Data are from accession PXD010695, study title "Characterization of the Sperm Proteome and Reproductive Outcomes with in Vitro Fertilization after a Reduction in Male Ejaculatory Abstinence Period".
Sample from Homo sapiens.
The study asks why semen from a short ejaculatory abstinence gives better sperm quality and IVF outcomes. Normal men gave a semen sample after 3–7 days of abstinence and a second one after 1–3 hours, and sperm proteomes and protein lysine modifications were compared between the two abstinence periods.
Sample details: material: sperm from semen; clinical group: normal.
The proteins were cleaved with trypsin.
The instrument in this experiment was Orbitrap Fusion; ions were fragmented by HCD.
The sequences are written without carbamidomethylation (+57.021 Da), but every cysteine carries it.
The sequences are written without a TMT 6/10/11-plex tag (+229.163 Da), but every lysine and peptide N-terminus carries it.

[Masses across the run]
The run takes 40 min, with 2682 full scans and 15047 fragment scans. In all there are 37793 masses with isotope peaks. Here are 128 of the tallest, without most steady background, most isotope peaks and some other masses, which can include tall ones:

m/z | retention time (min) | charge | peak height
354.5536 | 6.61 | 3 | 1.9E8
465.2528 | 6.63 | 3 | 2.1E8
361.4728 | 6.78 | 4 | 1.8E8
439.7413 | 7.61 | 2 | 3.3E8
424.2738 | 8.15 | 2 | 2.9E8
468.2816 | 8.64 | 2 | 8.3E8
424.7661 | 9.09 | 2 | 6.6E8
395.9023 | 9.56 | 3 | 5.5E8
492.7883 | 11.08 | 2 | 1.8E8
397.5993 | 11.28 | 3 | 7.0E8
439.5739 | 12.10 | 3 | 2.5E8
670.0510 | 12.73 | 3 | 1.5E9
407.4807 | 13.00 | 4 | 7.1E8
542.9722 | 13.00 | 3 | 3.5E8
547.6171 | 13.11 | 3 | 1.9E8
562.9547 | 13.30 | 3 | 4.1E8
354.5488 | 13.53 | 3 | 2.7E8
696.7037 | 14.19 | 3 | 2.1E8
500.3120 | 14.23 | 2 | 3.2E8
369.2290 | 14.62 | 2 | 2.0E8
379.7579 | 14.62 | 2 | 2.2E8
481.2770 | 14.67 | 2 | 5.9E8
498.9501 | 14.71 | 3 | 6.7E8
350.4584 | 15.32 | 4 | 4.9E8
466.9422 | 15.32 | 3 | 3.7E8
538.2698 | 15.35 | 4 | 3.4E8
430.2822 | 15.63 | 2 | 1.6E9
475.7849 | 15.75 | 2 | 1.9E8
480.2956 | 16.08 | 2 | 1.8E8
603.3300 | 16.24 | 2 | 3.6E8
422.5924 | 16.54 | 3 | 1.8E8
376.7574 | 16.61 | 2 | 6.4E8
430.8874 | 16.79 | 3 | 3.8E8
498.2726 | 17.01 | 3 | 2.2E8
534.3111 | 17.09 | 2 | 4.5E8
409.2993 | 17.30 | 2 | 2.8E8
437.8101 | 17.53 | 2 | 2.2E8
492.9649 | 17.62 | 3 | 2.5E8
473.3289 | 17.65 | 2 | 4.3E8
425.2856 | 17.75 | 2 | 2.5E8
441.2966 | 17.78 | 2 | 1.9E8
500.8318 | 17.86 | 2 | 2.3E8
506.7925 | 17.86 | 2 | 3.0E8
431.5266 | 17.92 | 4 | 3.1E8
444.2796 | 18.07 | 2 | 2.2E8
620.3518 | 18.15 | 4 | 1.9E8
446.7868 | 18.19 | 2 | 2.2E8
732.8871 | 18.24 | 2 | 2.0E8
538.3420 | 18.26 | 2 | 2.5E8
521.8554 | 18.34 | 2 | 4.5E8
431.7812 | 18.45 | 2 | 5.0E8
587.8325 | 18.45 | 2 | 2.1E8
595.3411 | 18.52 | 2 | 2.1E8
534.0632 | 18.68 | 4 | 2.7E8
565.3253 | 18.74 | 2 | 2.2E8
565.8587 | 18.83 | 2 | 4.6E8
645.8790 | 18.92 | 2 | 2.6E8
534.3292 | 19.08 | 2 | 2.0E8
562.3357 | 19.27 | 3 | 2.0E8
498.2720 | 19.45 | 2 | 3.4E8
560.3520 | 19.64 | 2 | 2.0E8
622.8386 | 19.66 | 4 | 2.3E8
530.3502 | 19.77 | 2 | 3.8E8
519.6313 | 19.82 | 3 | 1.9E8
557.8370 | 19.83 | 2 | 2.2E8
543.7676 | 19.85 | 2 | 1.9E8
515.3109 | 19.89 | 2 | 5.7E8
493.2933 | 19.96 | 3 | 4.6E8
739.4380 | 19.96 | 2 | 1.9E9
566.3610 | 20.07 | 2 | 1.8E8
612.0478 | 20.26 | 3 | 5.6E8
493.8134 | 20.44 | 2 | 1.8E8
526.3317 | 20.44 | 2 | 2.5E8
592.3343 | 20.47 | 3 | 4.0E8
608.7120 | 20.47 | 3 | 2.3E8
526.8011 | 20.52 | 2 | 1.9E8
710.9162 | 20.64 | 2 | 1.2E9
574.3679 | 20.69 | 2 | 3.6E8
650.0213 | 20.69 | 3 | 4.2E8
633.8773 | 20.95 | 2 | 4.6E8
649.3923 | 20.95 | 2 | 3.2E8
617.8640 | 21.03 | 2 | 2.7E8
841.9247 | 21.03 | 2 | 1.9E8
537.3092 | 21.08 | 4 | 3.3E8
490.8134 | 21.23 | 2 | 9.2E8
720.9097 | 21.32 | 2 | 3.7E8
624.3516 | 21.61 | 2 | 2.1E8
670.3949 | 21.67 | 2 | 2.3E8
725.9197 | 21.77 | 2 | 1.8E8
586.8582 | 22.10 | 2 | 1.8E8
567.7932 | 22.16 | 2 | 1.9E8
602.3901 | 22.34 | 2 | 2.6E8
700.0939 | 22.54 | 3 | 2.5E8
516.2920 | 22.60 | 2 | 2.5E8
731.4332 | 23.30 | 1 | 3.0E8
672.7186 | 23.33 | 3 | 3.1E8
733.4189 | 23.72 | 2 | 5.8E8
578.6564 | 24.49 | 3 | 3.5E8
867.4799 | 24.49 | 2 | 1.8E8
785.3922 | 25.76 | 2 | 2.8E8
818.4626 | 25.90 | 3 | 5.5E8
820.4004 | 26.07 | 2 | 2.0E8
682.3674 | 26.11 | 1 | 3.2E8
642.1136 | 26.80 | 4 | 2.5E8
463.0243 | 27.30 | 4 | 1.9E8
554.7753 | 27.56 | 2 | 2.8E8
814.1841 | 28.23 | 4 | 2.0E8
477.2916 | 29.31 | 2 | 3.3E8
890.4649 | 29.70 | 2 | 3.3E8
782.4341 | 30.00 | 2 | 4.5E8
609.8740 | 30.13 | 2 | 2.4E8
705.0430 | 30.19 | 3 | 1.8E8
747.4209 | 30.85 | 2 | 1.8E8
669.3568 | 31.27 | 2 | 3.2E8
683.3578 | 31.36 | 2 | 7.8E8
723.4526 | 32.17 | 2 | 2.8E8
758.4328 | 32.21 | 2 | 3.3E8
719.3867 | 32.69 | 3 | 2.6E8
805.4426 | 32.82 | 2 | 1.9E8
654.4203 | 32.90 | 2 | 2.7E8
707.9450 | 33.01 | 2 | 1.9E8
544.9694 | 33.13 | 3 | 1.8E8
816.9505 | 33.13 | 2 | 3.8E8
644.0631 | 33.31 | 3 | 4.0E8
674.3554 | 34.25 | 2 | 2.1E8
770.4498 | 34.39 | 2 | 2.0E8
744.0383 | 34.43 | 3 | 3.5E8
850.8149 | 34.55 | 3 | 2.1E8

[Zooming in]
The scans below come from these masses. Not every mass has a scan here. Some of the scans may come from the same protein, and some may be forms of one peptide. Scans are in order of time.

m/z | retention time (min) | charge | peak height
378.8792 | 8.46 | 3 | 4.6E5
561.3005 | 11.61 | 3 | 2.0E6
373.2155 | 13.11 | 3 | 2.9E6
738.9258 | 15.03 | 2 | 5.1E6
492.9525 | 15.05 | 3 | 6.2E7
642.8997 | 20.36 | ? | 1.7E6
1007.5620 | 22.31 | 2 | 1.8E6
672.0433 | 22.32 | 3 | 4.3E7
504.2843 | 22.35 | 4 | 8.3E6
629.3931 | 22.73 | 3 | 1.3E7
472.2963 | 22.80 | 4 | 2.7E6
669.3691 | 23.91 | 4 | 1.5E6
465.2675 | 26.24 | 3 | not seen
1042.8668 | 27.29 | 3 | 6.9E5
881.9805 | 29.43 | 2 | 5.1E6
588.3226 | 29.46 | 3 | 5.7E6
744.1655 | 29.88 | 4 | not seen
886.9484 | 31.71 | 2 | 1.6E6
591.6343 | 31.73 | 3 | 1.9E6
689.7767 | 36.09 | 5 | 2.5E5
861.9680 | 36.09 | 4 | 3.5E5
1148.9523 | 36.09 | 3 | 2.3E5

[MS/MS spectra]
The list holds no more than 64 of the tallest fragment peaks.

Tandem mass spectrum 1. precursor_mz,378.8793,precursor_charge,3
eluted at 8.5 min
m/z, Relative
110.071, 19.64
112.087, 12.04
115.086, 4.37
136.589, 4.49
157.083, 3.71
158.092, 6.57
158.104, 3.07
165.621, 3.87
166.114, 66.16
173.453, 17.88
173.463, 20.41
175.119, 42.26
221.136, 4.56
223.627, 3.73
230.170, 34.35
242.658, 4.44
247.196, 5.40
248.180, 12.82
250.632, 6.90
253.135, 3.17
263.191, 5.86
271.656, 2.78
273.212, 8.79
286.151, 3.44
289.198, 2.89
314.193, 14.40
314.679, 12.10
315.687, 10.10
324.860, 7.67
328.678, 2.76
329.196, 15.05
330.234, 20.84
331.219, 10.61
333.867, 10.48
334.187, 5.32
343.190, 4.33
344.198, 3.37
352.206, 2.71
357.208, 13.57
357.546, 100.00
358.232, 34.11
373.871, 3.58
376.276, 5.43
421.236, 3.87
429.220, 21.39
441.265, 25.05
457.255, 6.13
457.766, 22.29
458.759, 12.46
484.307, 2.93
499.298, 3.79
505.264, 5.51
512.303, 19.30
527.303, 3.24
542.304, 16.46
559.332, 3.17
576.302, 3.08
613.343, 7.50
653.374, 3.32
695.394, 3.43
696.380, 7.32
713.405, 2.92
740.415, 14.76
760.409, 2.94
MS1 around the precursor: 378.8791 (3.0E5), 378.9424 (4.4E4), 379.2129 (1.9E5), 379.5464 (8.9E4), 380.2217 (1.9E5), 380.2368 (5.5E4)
Fragment assignments:
175.119,y1
331.219,y2
166.114,y2²⁺
223.627,y3²⁺
559.332,y4
315.687,y5²⁺
358.232,b1
505.264,b2
576.302,b3
158.092,y1-NH3
314.193,y2-NH3
429.220,y3-NH3
542.304,y4-NH3
271.656,y4-NH3²⁺
613.343,y5-NH3
713.405,y6-CH4SO
441.265,b2-CH4SO
512.303,b3-CH4SO
740.415,b5-CH4SO
330.234,a1
357.546,precursor-CH4SO³⁺
112.087,R-NH3 immonium
230.170,whole tag
Top hit: QM(+15.99)ALDRR, confident
From: Coiled-coil domain-containing protein 200 (CCDC200, A0A1B0GVQ3)

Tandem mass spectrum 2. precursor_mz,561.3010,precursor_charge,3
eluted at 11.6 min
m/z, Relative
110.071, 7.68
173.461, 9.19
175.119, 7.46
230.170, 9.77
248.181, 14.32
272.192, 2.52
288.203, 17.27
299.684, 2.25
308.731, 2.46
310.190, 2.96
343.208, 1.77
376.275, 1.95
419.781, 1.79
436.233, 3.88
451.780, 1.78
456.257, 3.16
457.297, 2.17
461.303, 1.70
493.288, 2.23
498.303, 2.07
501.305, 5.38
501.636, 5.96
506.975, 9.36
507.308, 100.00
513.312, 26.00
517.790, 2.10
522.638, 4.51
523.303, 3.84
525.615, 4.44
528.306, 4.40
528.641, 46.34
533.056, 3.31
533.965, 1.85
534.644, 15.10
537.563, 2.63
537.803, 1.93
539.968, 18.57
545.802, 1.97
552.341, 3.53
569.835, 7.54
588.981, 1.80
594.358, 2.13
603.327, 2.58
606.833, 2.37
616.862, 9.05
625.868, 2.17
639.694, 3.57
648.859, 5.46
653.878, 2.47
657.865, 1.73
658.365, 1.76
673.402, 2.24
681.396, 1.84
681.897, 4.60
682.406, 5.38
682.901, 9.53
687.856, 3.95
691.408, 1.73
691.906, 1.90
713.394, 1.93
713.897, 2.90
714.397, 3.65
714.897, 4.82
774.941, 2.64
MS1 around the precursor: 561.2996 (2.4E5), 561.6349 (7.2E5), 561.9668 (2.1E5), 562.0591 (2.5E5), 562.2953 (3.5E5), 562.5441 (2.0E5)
Fragment assignments: no ion series assigned
Top hit: no confident match

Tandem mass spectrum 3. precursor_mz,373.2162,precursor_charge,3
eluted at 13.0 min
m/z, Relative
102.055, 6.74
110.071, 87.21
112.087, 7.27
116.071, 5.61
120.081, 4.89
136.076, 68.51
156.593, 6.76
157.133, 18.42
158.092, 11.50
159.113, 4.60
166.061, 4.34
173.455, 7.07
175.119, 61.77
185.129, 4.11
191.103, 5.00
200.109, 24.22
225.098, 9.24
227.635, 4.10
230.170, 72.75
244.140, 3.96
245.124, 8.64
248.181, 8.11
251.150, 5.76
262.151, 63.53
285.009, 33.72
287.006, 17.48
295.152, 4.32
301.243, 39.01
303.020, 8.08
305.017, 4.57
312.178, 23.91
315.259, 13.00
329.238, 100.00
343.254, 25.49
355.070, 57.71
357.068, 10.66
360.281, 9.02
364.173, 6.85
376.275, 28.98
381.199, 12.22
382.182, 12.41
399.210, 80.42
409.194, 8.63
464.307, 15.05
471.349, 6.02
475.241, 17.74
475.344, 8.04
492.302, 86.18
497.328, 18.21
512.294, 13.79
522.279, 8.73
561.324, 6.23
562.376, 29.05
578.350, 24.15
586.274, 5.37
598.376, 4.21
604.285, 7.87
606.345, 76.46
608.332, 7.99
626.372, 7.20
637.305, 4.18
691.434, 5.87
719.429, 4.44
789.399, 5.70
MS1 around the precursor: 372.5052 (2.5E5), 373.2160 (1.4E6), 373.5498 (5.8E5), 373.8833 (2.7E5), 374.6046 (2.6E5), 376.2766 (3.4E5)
Fragment assignments:
175.119,y1
262.151,y2
399.210,y3
200.109,y3²⁺
512.294,y4
789.399,y6
329.238,b1
492.302,b2
606.345,b3
719.429,b4
158.092,y1-NH3
244.140,y2-H2O
245.124,y2-NH3
381.199,y3-H2O
382.182,y3-NH3
191.103,y3-H2O²⁺
608.332,y5-H2O
301.243,a1
464.307,a2
578.350,a3
691.434,a4
225.098,internal-HS
251.150,internal-IH
110.071,H immonium
112.087,R-NH3 immonium
136.076,Y immonium
230.170,whole tag
Top hit: VYNIHSR, confident
From: Membrane protein BRI3 (BRI3, O95415)

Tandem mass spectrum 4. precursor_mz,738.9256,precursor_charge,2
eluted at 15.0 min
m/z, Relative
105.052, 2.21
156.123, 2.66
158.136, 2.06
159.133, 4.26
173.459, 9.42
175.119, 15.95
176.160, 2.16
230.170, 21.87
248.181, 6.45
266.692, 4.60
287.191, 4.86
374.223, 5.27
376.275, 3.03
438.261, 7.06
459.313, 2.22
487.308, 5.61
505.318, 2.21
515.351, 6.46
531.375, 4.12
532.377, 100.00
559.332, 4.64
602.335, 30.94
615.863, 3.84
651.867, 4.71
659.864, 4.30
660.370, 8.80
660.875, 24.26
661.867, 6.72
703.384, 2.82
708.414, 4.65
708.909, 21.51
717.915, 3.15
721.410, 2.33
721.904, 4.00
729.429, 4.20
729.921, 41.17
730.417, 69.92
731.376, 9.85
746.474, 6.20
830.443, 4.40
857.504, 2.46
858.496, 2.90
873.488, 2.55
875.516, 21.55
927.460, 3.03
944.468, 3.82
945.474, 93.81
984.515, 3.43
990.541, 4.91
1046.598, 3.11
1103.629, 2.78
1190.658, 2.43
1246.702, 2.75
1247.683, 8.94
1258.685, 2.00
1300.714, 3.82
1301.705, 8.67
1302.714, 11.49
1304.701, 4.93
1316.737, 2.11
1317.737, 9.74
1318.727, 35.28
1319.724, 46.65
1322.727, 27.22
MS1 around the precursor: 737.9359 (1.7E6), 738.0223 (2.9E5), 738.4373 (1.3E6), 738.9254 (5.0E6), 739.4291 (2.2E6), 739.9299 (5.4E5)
Fragment assignments:
175.119,y1
532.377,y2
746.474,y4
875.516,y5
438.261,y5²⁺
990.541,y6
1103.629,y7
1190.658,y8
287.191,b1
374.223,b2
487.308,b3
602.335,b4
731.376,b5
830.443,b6
945.474,b7
651.867,b8²⁺
515.351,y2-NH3
857.504,y5-H2O
858.496,y5-NH3
927.460,b7-H2O
459.313,a3
703.384,a5
729.921,precursor-H2O²⁺
730.417,precursor-NH3²⁺
230.170,whole tag
Top hit: GSIDEVDKR, confident
From: 26S proteasome non-ATPase regulatory subunit 13 (PSMD13, Q9UNM6)

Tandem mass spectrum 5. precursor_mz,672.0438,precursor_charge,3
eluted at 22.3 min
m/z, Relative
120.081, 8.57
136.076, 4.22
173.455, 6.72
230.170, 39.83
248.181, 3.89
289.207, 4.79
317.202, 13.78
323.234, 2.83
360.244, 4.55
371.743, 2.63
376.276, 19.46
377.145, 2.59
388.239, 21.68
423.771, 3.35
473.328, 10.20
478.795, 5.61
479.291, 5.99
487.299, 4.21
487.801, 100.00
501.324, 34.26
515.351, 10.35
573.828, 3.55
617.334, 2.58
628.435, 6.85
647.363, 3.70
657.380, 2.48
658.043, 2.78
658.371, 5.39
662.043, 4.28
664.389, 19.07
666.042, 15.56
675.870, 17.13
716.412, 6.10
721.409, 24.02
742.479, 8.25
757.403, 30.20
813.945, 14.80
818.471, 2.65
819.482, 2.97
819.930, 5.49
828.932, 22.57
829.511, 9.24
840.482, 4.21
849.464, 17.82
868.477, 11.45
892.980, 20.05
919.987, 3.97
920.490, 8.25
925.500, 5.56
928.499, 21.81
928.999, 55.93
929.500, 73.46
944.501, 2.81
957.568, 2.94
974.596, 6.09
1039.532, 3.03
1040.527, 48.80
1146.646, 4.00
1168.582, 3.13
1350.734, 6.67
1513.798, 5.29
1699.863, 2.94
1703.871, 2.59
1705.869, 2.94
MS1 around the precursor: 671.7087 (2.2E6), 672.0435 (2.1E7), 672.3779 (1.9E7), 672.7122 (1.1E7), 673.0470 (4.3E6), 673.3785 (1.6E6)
Fragment assignments:
376.276,y1
323.234,y3²⁺
423.771,y5²⁺
974.596,y6
487.801,y6²⁺
1146.646,y8
573.828,y8²⁺
647.363,y9²⁺
1350.734,y10
675.870,y10²⁺
1513.798,y11
757.403,y11²⁺
813.945,y12²⁺
849.464,y13²⁺
317.202,b1
388.239,b2
501.324,b3
664.389,b4
721.409,b5
868.477,b6
925.500,b7
1040.527,b8
1168.582,b9
819.930,b13²⁺
515.351,y2-NH3
628.435,y3-NH3
742.479,y4-NH3
371.743,y4-NH3²⁺
829.511,y5-NH3
957.568,y6-NH3
478.795,y6-H2O²⁺
479.291,y6-NH3²⁺
289.207,a1
360.244,a2
473.328,a3
840.482,a6
666.042,precursor-H2O³⁺
377.145,internal-GFGD
120.081,F immonium
136.076,Y immonium
230.170,whole tag
Top hit: SAIYGFGDQSNLRK, confident
From: Saccharopine dehydrogenase-like oxidoreductase (SCCPDH, Q8NBX0)

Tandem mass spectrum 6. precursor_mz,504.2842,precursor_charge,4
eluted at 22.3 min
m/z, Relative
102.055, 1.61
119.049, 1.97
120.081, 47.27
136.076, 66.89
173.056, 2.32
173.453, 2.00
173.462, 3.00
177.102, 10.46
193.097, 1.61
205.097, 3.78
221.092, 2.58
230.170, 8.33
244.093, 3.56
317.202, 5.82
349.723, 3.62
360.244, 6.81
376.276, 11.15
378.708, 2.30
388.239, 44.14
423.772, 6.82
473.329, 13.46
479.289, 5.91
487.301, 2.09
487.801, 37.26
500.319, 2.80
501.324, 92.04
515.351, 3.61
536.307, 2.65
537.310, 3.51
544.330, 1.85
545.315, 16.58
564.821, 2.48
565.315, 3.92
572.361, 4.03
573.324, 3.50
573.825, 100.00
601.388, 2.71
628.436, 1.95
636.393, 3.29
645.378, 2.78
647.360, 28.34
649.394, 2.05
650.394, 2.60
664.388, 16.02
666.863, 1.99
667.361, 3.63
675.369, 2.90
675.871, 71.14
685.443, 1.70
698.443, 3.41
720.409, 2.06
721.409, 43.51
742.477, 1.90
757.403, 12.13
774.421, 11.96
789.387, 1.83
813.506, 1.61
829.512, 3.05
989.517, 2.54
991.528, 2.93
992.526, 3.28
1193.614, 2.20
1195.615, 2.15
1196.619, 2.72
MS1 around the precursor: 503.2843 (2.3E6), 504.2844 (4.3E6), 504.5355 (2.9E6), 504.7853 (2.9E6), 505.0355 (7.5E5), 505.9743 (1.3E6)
The same neutral mass as scan 5, in a different charge state and at about the same time. Shared peaks include that scan's b5, y1, y5²⁺, y6²⁺, y8²⁺, y9²⁺, y10²⁺ and y11²⁺.
Fragment assignments:
376.276,y1
423.772,y5²⁺
487.801,y6²⁺
545.315,y7²⁺
573.825,y8²⁺
647.360,y9²⁺
675.871,y10²⁺
757.403,y11²⁺
317.202,b1
388.239,b2
501.324,b3
664.388,b4
721.409,b5
515.351,y2-NH3
628.436,y3-NH3
742.477,y4-NH3
829.512,y5-NH3
479.289,y6-NH3²⁺
536.307,y7-H2O²⁺
564.821,y8-H2O²⁺
565.315,y8-NH3²⁺
666.863,y10-H2O²⁺
667.361,y10-NH3²⁺
360.244,a2
473.329,a3
636.393,a4
173.056,internal-GD
177.102,internal-GF-CO
193.097,internal-YG-CO
205.097,internal-GF
221.092,internal-YG
244.093,internal-DQ
120.081,F immonium
136.076,Y immonium
230.170,whole tag
Top hit: SAIYGFGDQSNLRK, confident
From: Saccharopine dehydrogenase-like oxidoreductase (SCCPDH, Q8NBX0)

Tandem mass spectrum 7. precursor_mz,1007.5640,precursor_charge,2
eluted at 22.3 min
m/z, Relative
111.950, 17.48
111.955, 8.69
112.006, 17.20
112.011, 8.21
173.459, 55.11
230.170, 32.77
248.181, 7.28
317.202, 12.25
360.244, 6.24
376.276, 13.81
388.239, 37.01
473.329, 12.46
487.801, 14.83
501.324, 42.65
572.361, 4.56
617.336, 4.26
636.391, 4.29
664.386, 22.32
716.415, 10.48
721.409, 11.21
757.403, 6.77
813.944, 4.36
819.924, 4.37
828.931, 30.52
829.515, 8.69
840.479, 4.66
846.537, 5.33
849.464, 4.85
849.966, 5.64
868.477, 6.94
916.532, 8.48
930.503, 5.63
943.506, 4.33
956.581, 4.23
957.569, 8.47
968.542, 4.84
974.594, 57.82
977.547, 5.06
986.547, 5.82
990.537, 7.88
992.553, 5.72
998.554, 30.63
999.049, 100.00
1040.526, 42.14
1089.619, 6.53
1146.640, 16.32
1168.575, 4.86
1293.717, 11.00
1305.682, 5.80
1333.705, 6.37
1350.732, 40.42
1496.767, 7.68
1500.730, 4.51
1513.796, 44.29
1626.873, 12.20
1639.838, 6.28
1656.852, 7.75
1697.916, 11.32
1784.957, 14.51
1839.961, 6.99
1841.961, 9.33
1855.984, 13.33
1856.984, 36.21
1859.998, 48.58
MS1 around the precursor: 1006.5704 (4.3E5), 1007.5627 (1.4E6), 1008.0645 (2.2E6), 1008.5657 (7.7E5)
Same neutral mass as scan 5, at another charge and at about the same time. Recurring here: that scan's y1, y6, y8, y10, y11, y11²⁺, y12²⁺ and y13²⁺.
Fragment assignments:
376.276,y1
846.537,y5
974.594,y6
1089.619,y7
1146.640,y8
1293.717,y9
1350.732,y10
1513.796,y11
757.403,y11²⁺
1626.873,y12
813.944,y12²⁺
1697.916,y13
849.464,y13²⁺
317.202,b1
388.239,b2
501.324,b3
664.386,b4
721.409,b5
868.477,b6
1040.526,b8
1168.575,b9
819.924,b13²⁺
829.515,y5-NH3
956.581,y6-H2O
957.569,y6-NH3
1333.705,y10-NH3
1496.767,y11-NH3
360.244,a2
473.329,a3
636.391,a4
840.479,a6
998.554,precursor-H2O²⁺
999.049,precursor-NH3²⁺
230.170,whole tag
849.966,y13²⁺ M+1
Top hit: SAIYGFGDQSNLRK, confident
From: Saccharopine dehydrogenase-like oxidoreductase (SCCPDH, Q8NBX0)

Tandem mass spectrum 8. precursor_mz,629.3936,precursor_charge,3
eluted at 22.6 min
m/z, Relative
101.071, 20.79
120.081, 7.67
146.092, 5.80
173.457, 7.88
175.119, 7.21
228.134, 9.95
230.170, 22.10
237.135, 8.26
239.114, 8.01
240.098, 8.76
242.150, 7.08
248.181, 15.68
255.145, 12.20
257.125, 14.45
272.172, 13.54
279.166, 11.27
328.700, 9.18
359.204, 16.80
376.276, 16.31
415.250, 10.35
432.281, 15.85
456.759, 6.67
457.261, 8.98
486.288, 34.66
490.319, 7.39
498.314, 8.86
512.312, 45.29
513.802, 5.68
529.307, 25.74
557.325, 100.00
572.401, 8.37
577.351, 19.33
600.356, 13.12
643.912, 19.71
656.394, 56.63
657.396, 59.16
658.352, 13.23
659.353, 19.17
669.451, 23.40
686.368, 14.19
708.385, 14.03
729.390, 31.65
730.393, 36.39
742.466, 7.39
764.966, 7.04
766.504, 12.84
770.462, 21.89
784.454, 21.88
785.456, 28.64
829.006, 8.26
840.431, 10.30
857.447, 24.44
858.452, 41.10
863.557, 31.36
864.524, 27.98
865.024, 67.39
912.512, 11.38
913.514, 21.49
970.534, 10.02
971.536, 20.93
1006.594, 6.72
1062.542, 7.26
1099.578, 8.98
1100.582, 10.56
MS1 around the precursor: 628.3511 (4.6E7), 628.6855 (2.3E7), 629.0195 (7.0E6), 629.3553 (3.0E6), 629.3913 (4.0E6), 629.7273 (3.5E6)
Fragment assignments:
376.276,y1
572.401,y3
669.451,y4
766.504,y5
863.557,y6
432.281,y6²⁺
643.912,y10²⁺
600.356,b4
770.462,b6
512.312,b8²⁺
1006.594,b8-NH3
742.466,a6
230.170,whole tag
Top hit: GALEGLPRPPPPVK, confident
From: Xaa-Arg dipeptidase (PM20D2, Q8IYS1)
Further peaks fit a co-eluting peptide: GQAAVQQLQAEGLSPR, charge 3, m/z 628.02; its peaks: y1 175.119, y2 272.172, y3 359.204, b2 415.250, b3 486.288, y5 529.307, b4 557.325, b5 656.394, y6 658.352, y7 729.390, b6 784.454, y8 857.447, b7 912.512, y9 970.534

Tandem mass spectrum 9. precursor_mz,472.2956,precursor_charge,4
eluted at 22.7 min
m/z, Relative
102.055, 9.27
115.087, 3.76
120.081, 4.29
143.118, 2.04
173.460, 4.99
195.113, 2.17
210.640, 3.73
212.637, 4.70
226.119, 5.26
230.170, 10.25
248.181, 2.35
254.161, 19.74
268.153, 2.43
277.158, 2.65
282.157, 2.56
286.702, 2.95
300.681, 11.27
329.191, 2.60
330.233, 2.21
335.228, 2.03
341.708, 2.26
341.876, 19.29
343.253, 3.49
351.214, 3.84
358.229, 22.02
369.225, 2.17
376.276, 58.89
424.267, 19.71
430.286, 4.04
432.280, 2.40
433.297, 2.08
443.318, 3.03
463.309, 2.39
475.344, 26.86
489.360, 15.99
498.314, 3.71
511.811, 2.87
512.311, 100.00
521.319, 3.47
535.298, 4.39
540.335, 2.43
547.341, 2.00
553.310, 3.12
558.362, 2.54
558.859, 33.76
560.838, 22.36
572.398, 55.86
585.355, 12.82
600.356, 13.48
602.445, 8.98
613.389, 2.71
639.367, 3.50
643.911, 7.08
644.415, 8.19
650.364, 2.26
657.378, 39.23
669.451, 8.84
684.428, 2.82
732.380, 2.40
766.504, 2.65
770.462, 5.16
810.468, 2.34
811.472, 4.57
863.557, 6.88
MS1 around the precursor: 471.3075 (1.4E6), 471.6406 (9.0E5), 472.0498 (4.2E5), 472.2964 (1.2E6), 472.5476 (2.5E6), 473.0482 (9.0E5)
The same neutral mass as scan 8, at another charge and at about the same time. The peaks in common include that scan's b8²⁺, y1, y3, y4, y5, y6, y6²⁺ and y10²⁺.
Fragment assignments:
376.276,y1
475.344,y2
572.398,y3
286.702,y3²⁺
669.451,y4
335.228,y4²⁺
766.504,y5
863.557,y6
432.280,y6²⁺
558.859,y8²⁺
643.911,y10²⁺
358.229,b2
600.356,b4
657.378,b5
770.462,b6
512.311,b8²⁺
560.838,b9²⁺
639.367,b5-H2O
330.233,a2
443.318,a3
195.113,internal-PP
254.161,internal-PR
351.214,internal-PRP
424.267,internal-GLPR
102.055,E immonium
230.170,whole tag
644.415,y10²⁺ M+1
Top hit: GALEGLPRPPPPVK, confident
From: Xaa-Arg dipeptidase (PM20D2, Q8IYS1)

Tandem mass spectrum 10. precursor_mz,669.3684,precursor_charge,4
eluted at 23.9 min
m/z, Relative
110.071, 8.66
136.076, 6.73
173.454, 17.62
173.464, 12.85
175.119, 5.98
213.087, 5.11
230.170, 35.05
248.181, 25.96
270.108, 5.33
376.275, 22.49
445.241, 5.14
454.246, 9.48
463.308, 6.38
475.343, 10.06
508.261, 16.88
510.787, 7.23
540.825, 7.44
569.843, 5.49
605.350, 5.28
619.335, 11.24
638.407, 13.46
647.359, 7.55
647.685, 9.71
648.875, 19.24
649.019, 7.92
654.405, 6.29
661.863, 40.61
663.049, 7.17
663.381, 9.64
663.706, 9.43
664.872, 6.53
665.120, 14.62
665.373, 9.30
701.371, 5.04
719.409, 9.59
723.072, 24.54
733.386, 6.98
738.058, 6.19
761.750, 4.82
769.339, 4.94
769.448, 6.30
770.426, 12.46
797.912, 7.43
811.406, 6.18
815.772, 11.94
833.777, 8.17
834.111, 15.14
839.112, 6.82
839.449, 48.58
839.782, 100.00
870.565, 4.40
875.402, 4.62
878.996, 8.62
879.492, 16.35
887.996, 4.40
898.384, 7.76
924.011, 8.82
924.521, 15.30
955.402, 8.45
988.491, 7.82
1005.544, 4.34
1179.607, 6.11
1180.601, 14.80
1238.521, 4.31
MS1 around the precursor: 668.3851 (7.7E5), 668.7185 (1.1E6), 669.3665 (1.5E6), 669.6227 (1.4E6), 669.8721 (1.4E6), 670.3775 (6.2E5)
Fragment assignments:
376.275,y1
463.308,y2
540.825,y5²⁺
605.350,y6²⁺
719.409,y8²⁺
723.072,y12³⁺
508.261,b2
619.335,b6²⁺
733.386,b8²⁺
797.912,b9²⁺
738.058,b12³⁺
664.872,precursor-H2O⁴⁺
665.120,precursor-NH3⁴⁺
136.076,Y immonium
230.170,whole tag
665.373,precursor-NH3⁴⁺ M+1
Top hit: YDGKWEVEEMKESK, probable
From: Calnexin (CANX, P27824)

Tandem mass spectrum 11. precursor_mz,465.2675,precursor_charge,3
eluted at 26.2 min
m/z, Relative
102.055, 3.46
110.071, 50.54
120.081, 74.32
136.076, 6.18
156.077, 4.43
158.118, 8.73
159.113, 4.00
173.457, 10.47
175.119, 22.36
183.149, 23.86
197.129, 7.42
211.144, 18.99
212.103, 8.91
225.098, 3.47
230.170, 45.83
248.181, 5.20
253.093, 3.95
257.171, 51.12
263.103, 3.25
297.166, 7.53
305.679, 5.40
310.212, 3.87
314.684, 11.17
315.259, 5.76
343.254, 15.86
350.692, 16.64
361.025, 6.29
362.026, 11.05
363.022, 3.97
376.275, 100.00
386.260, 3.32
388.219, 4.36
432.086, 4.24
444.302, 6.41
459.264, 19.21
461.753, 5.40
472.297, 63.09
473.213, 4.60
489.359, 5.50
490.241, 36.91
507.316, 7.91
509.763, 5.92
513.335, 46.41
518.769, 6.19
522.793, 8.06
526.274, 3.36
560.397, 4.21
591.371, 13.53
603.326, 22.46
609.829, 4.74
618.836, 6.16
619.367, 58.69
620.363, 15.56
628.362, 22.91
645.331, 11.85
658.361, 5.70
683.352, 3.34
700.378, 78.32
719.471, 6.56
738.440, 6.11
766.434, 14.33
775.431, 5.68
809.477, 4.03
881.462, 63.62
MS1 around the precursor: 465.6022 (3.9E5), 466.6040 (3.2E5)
Fragment assignments:
376.275,y1
513.335,y2
257.171,y2²⁺
628.362,y3
314.684,y3²⁺
775.431,y4
388.219,y4²⁺
461.753,y5²⁺
526.274,y6²⁺
343.254,b1
472.297,b2
619.367,b3
766.434,b4
881.462,b5
509.763,b6²⁺
305.679,y3-H2O²⁺
315.259,a1
444.302,a2
591.371,a3
738.440,a4
459.264,precursor-H2O³⁺
225.098,internal-DH-CO
253.093,internal-DH
263.103,internal-FD
102.055,E immonium
110.071,H immonium
120.081,F immonium
230.170,whole tag
Top hit: LEFFDHK, confident
From: Docking protein 1 (DOK1, Q99704)

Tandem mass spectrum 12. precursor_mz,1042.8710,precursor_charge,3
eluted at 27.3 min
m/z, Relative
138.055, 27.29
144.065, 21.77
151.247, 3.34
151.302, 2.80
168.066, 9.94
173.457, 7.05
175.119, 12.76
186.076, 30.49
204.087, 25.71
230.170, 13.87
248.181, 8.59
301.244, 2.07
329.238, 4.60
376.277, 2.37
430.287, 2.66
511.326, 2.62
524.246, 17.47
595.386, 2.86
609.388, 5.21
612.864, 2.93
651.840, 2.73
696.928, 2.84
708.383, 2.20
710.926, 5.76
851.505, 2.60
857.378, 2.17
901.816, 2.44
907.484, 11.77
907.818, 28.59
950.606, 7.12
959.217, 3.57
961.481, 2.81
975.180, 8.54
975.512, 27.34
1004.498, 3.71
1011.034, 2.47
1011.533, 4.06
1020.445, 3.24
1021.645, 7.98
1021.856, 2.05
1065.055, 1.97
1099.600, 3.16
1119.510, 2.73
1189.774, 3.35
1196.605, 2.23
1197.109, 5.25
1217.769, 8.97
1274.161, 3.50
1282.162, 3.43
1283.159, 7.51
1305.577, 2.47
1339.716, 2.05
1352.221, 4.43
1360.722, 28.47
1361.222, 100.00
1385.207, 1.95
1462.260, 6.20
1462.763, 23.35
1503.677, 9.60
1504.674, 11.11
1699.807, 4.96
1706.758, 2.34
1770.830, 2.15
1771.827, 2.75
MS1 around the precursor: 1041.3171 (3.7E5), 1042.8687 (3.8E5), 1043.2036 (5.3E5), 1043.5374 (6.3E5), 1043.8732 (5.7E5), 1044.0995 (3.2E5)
Fragment assignments:
175.119,y1
524.246,y4
857.378,y7
1020.445,y8
1119.510,y9
1305.577,y11
1503.677,y13
1699.807,y15
1770.830,y16
1196.605,y19²⁺
329.238,b1
430.287,b2
950.606,b4
1021.645,b5
511.326,b5²⁺
1217.769,b7
609.388,b7²⁺
301.244,a1
1189.774,a7
138.055,ox HexNAc fragment
144.065,ox HexNAc fragment
168.066,ox HexNAc-2H2O
186.076,ox HexNAc-H2O
204.087,ox HexNAc
907.484,Y0³⁺
975.180,Y1³⁺
1360.722,Y0²⁺
1462.260,Y1²⁺
230.170,whole tag
907.818,Y0³⁺ M+1
975.512,Y1³⁺ M+1
1197.109,y19²⁺ M+1
1504.674,y13 M+1
1771.827,y16 M+1
Top hit: VTYKAPVPTGEVYFADSFDR and O-linked sugar of composition HexNAc2 (+406.159 Da), position not fixed by the fragments, probable
From: Calnexin (CANX, P27824)

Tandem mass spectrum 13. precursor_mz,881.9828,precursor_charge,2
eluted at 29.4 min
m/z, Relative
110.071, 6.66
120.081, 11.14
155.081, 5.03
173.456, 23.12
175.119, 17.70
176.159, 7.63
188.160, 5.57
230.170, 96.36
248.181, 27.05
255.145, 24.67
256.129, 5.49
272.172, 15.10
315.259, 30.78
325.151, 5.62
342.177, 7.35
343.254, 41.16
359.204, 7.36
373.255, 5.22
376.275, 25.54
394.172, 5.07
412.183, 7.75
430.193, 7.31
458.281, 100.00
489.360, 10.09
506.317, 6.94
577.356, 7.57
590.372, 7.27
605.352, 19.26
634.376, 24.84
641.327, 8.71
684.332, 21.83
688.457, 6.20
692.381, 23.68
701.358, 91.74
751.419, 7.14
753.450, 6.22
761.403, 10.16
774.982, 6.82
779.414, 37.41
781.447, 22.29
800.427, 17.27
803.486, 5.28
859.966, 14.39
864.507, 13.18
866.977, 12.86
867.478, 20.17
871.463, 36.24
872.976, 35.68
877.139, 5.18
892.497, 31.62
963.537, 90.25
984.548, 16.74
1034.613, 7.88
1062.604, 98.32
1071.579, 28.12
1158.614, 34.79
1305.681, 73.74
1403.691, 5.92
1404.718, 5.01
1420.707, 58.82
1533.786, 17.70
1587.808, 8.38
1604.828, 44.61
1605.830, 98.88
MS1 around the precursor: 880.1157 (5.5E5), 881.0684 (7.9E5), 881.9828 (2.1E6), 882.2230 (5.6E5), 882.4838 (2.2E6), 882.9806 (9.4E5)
Fragment assignments:
175.119,y1
272.172,y2
359.204,y3
701.358,y7
800.427,y8
871.463,y9
984.548,y10
1071.579,y11
1158.614,y12
1305.681,y13
1420.707,y14
343.254,b1
458.281,b2
605.352,b3
692.381,b4
779.414,b5
892.497,b6
963.537,b7
1062.604,b8
255.145,y2-NH3
342.177,y3-NH3
684.332,y7-NH3
1403.691,y14-NH3
761.403,b5-H2O
315.259,a1
577.356,a3
751.419,a5
864.507,a6
1034.613,a8
872.976,precursor-H2O²⁺
155.081,internal-PG
256.129,internal-PGT
430.193,internal-PGTSS
120.081,F immonium
230.170,whole tag
Top hit: IDFSSIAVPGTSSPR, confident
From: Protein DDI1 homolog 2 (DDI2, Q5TDH0)

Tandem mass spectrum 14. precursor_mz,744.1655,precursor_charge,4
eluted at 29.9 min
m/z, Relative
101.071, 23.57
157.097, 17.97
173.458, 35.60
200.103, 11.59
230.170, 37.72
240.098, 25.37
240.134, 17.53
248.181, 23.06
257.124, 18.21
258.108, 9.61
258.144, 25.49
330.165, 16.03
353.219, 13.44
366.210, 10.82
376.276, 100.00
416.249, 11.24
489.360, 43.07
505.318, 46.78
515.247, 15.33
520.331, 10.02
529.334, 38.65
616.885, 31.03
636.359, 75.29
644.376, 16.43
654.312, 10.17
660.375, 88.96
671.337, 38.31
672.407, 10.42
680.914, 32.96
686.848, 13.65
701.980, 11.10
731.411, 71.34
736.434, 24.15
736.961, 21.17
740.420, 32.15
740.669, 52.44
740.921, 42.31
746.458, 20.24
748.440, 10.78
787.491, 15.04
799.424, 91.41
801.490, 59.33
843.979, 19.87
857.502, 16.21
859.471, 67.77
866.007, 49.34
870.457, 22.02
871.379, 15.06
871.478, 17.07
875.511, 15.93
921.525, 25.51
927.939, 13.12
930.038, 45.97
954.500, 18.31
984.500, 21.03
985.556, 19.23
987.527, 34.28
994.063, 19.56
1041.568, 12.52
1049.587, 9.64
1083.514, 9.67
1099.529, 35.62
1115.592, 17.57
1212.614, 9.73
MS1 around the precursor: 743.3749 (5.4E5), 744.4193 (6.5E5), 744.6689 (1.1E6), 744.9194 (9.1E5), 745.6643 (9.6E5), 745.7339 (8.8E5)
Fragment assignments:
376.276,y1
489.360,y2
746.458,y4
875.511,y5
616.885,y6²⁺
680.914,y7²⁺
801.490,y9²⁺
866.007,y10²⁺
930.038,y11²⁺
994.063,y12²⁺
416.249,b1
529.334,b2
660.375,b3
731.411,b4
859.471,b5
987.527,b6
1115.592,b7
857.502,y5-H2O
672.407,y7-NH3²⁺
736.434,y8-NH3²⁺
921.525,y11-NH3²⁺
985.556,y12-NH3²⁺
1049.587,y13-NH3²⁺
1041.568,b13-NH3²⁺
200.103,internal-AQ
240.098,internal-QE-H2O
257.124,internal-QQ
258.108,internal-QE
101.071,Q immonium
230.170,whole tag
Top hit: WLMAQQQQELQQKEQELK, confident
From: Coiled-coil domain-containing protein 200 (CCDC200, A0A1B0GVQ3)

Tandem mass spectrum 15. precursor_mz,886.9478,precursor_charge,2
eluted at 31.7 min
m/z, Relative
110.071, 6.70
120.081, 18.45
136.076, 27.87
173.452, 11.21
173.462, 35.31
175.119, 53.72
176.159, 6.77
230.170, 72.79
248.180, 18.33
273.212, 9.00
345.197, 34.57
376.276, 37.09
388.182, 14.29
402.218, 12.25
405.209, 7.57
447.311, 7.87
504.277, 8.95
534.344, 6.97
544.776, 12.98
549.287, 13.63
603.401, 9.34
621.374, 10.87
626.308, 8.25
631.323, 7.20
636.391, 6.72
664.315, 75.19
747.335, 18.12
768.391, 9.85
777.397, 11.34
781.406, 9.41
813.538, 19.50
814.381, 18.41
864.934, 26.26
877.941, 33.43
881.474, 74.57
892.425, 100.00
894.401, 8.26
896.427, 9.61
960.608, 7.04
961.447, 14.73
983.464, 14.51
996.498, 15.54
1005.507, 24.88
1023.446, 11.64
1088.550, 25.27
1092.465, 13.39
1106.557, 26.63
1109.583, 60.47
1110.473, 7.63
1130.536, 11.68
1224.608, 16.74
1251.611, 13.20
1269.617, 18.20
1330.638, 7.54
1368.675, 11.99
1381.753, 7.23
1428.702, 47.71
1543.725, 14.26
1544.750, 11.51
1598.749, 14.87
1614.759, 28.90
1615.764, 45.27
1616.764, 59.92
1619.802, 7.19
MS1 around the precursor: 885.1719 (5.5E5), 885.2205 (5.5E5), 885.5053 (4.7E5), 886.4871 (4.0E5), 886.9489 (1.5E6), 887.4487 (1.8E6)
Fragment assignments:
175.119,y1
405.209,y3
504.277,y4
768.391,y6
881.474,y7
996.498,y8
1109.583,y9
1224.608,y10
1428.702,y12
345.197,b1
402.218,b2
549.287,b3
664.315,b4
777.397,b5
892.425,b6
1005.507,b7
1106.557,b8
1269.617,b9
1368.675,b10
388.182,y3-NH3
1088.550,b8-H2O
1251.611,b9-H2O
877.941,precursor-H2O²⁺
120.081,F immonium
136.076,Y immonium
230.170,whole tag
Top hit: DGFDLDLTYVTER, confident
From: Putative tyrosine-protein phosphatase TPTE (TPTE, P56180) (or a close relative)

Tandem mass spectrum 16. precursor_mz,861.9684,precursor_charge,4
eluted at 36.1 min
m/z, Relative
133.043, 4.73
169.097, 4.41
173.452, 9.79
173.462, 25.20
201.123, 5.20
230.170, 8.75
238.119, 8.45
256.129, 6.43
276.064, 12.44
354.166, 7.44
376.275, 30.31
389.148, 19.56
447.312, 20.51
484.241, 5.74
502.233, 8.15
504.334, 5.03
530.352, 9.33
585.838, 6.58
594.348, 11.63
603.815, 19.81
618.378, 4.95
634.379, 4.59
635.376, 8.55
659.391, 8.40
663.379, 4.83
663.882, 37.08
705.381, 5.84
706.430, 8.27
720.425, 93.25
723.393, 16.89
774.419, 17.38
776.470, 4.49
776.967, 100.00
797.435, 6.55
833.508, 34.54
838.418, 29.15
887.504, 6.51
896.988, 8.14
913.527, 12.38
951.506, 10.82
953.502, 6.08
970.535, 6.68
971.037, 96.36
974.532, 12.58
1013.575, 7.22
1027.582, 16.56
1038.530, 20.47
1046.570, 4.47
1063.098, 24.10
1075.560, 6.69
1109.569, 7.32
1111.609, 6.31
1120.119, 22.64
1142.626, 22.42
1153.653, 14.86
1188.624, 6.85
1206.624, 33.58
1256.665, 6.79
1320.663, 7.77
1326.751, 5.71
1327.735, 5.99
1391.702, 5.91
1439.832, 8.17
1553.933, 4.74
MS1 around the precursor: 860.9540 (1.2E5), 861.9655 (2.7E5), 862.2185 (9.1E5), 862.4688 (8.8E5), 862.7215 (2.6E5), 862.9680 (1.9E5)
Fragment assignments:
376.275,y1
447.312,y2
594.348,y3
723.393,y4
838.418,y5
951.506,y6
1038.530,y7
1109.569,y8
1206.624,y9
603.815,y9²⁺
1320.663,y10
1391.702,y11
585.838,b9²⁺
635.376,b10²⁺
1326.751,b11
663.882,b11²⁺
1439.832,b12
720.425,b12²⁺
776.967,b13²⁺
833.508,b14²⁺
913.527,b15²⁺
971.037,b16²⁺
1027.582,b17²⁺
1063.098,b18²⁺
1120.119,b19²⁺
530.352,y3-CH4SO
659.391,y4-CH4SO
705.381,y4-H2O
774.419,y5-CH4SO
887.504,y6-CH4SO
974.532,y7-CH4SO
1142.626,y9-CH4SO
1188.624,y9-H2O
1256.665,y10-CH4SO
1111.609,b19-NH3²⁺
169.097,internal-PA
201.123,internal-LS
238.119,internal-PAS-H2O
256.129,internal-PAS
276.064,internal-CD
389.148,internal-ICD
484.241,internal-PASLD
502.233,internal-IICD
133.043,C(cam) immonium
230.170,whole tag
Top hit: LGRPTLSSEVGIIICDIANPASLDEM(+15.99)AK, confident
From: Saccharopine dehydrogenase-like oxidoreductase (SCCPDH, Q8NBX0)

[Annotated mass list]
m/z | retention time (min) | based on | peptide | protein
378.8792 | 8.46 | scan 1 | QM(+15.99)ALDRR | CCDC200
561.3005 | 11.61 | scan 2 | unlabelled | -
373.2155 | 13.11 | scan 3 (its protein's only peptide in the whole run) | VYNIHSR | BRI3 (rests on one peptide)
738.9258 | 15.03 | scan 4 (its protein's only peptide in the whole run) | GSIDEVDKR | PSMD13 (rests on one peptide)
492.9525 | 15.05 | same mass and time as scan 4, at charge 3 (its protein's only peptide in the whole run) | GSIDEVDKR | PSMD13 (rests on one peptide)
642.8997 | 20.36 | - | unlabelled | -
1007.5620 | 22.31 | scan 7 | SAIYGFGDQSNLRK | SCCPDH
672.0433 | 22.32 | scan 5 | SAIYGFGDQSNLRK | SCCPDH
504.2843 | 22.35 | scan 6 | SAIYGFGDQSNLRK | SCCPDH
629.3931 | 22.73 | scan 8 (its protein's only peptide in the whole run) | GALEGLPRPPPPVK | PM20D2 (rests on one peptide)
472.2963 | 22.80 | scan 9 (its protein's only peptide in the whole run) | GALEGLPRPPPPVK | PM20D2 (rests on one peptide)
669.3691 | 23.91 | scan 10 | YDGKWEVEEMKESK | CANX
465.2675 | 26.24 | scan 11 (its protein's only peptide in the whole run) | LEFFDHK | DOK1 (rests on one peptide)
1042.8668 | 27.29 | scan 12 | VTYKAPVPTGEVYFADSFDR and O-linked sugar of composition HexNAc2 (+406.159 Da), position not fixed by the fragments | CANX
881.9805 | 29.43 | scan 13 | IDFSSIAVPGTSSPR | DDI2
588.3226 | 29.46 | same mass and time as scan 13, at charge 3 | IDFSSIAVPGTSSPR | DDI2
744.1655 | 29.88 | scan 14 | WLMAQQQQELQQKEQELK | CCDC200
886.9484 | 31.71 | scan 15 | DGFDLDLTYVTER | TPTE (or a close relative)
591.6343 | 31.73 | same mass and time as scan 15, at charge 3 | DGFDLDLTYVTER | TPTE (or a close relative)
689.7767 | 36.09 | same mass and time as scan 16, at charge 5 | LGRPTLSSEVGIIICDIANPASLDEM(+15.99)AK | SCCPDH
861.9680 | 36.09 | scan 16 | LGRPTLSSEVGIIICDIANPASLDEM(+15.99)AK | SCCPDH
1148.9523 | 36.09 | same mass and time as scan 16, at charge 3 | LGRPTLSSEVGIIICDIANPASLDEM(+15.99)AK | SCCPDH

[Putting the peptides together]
- Scans 1 and 14: 2 peptides of Coiled-coil domain-containing protein 200 (CCDC200, A0A1B0GVQ3). These scans cover residues 13-19 and 21-38 of its 168 residues.
- Scans 5, 6, 7 and 16: 2 peptides of Saccharopine dehydrogenase-like oxidoreductase (SCCPDH, Q8NBX0). These scans cover residues 63-90 and 199-212 of its 429 residues.
- Scans 10 and 12: 2 peptides of Calnexin (CANX, P27824). These scans cover residues 58-77 and 100-113 of its 592 residues.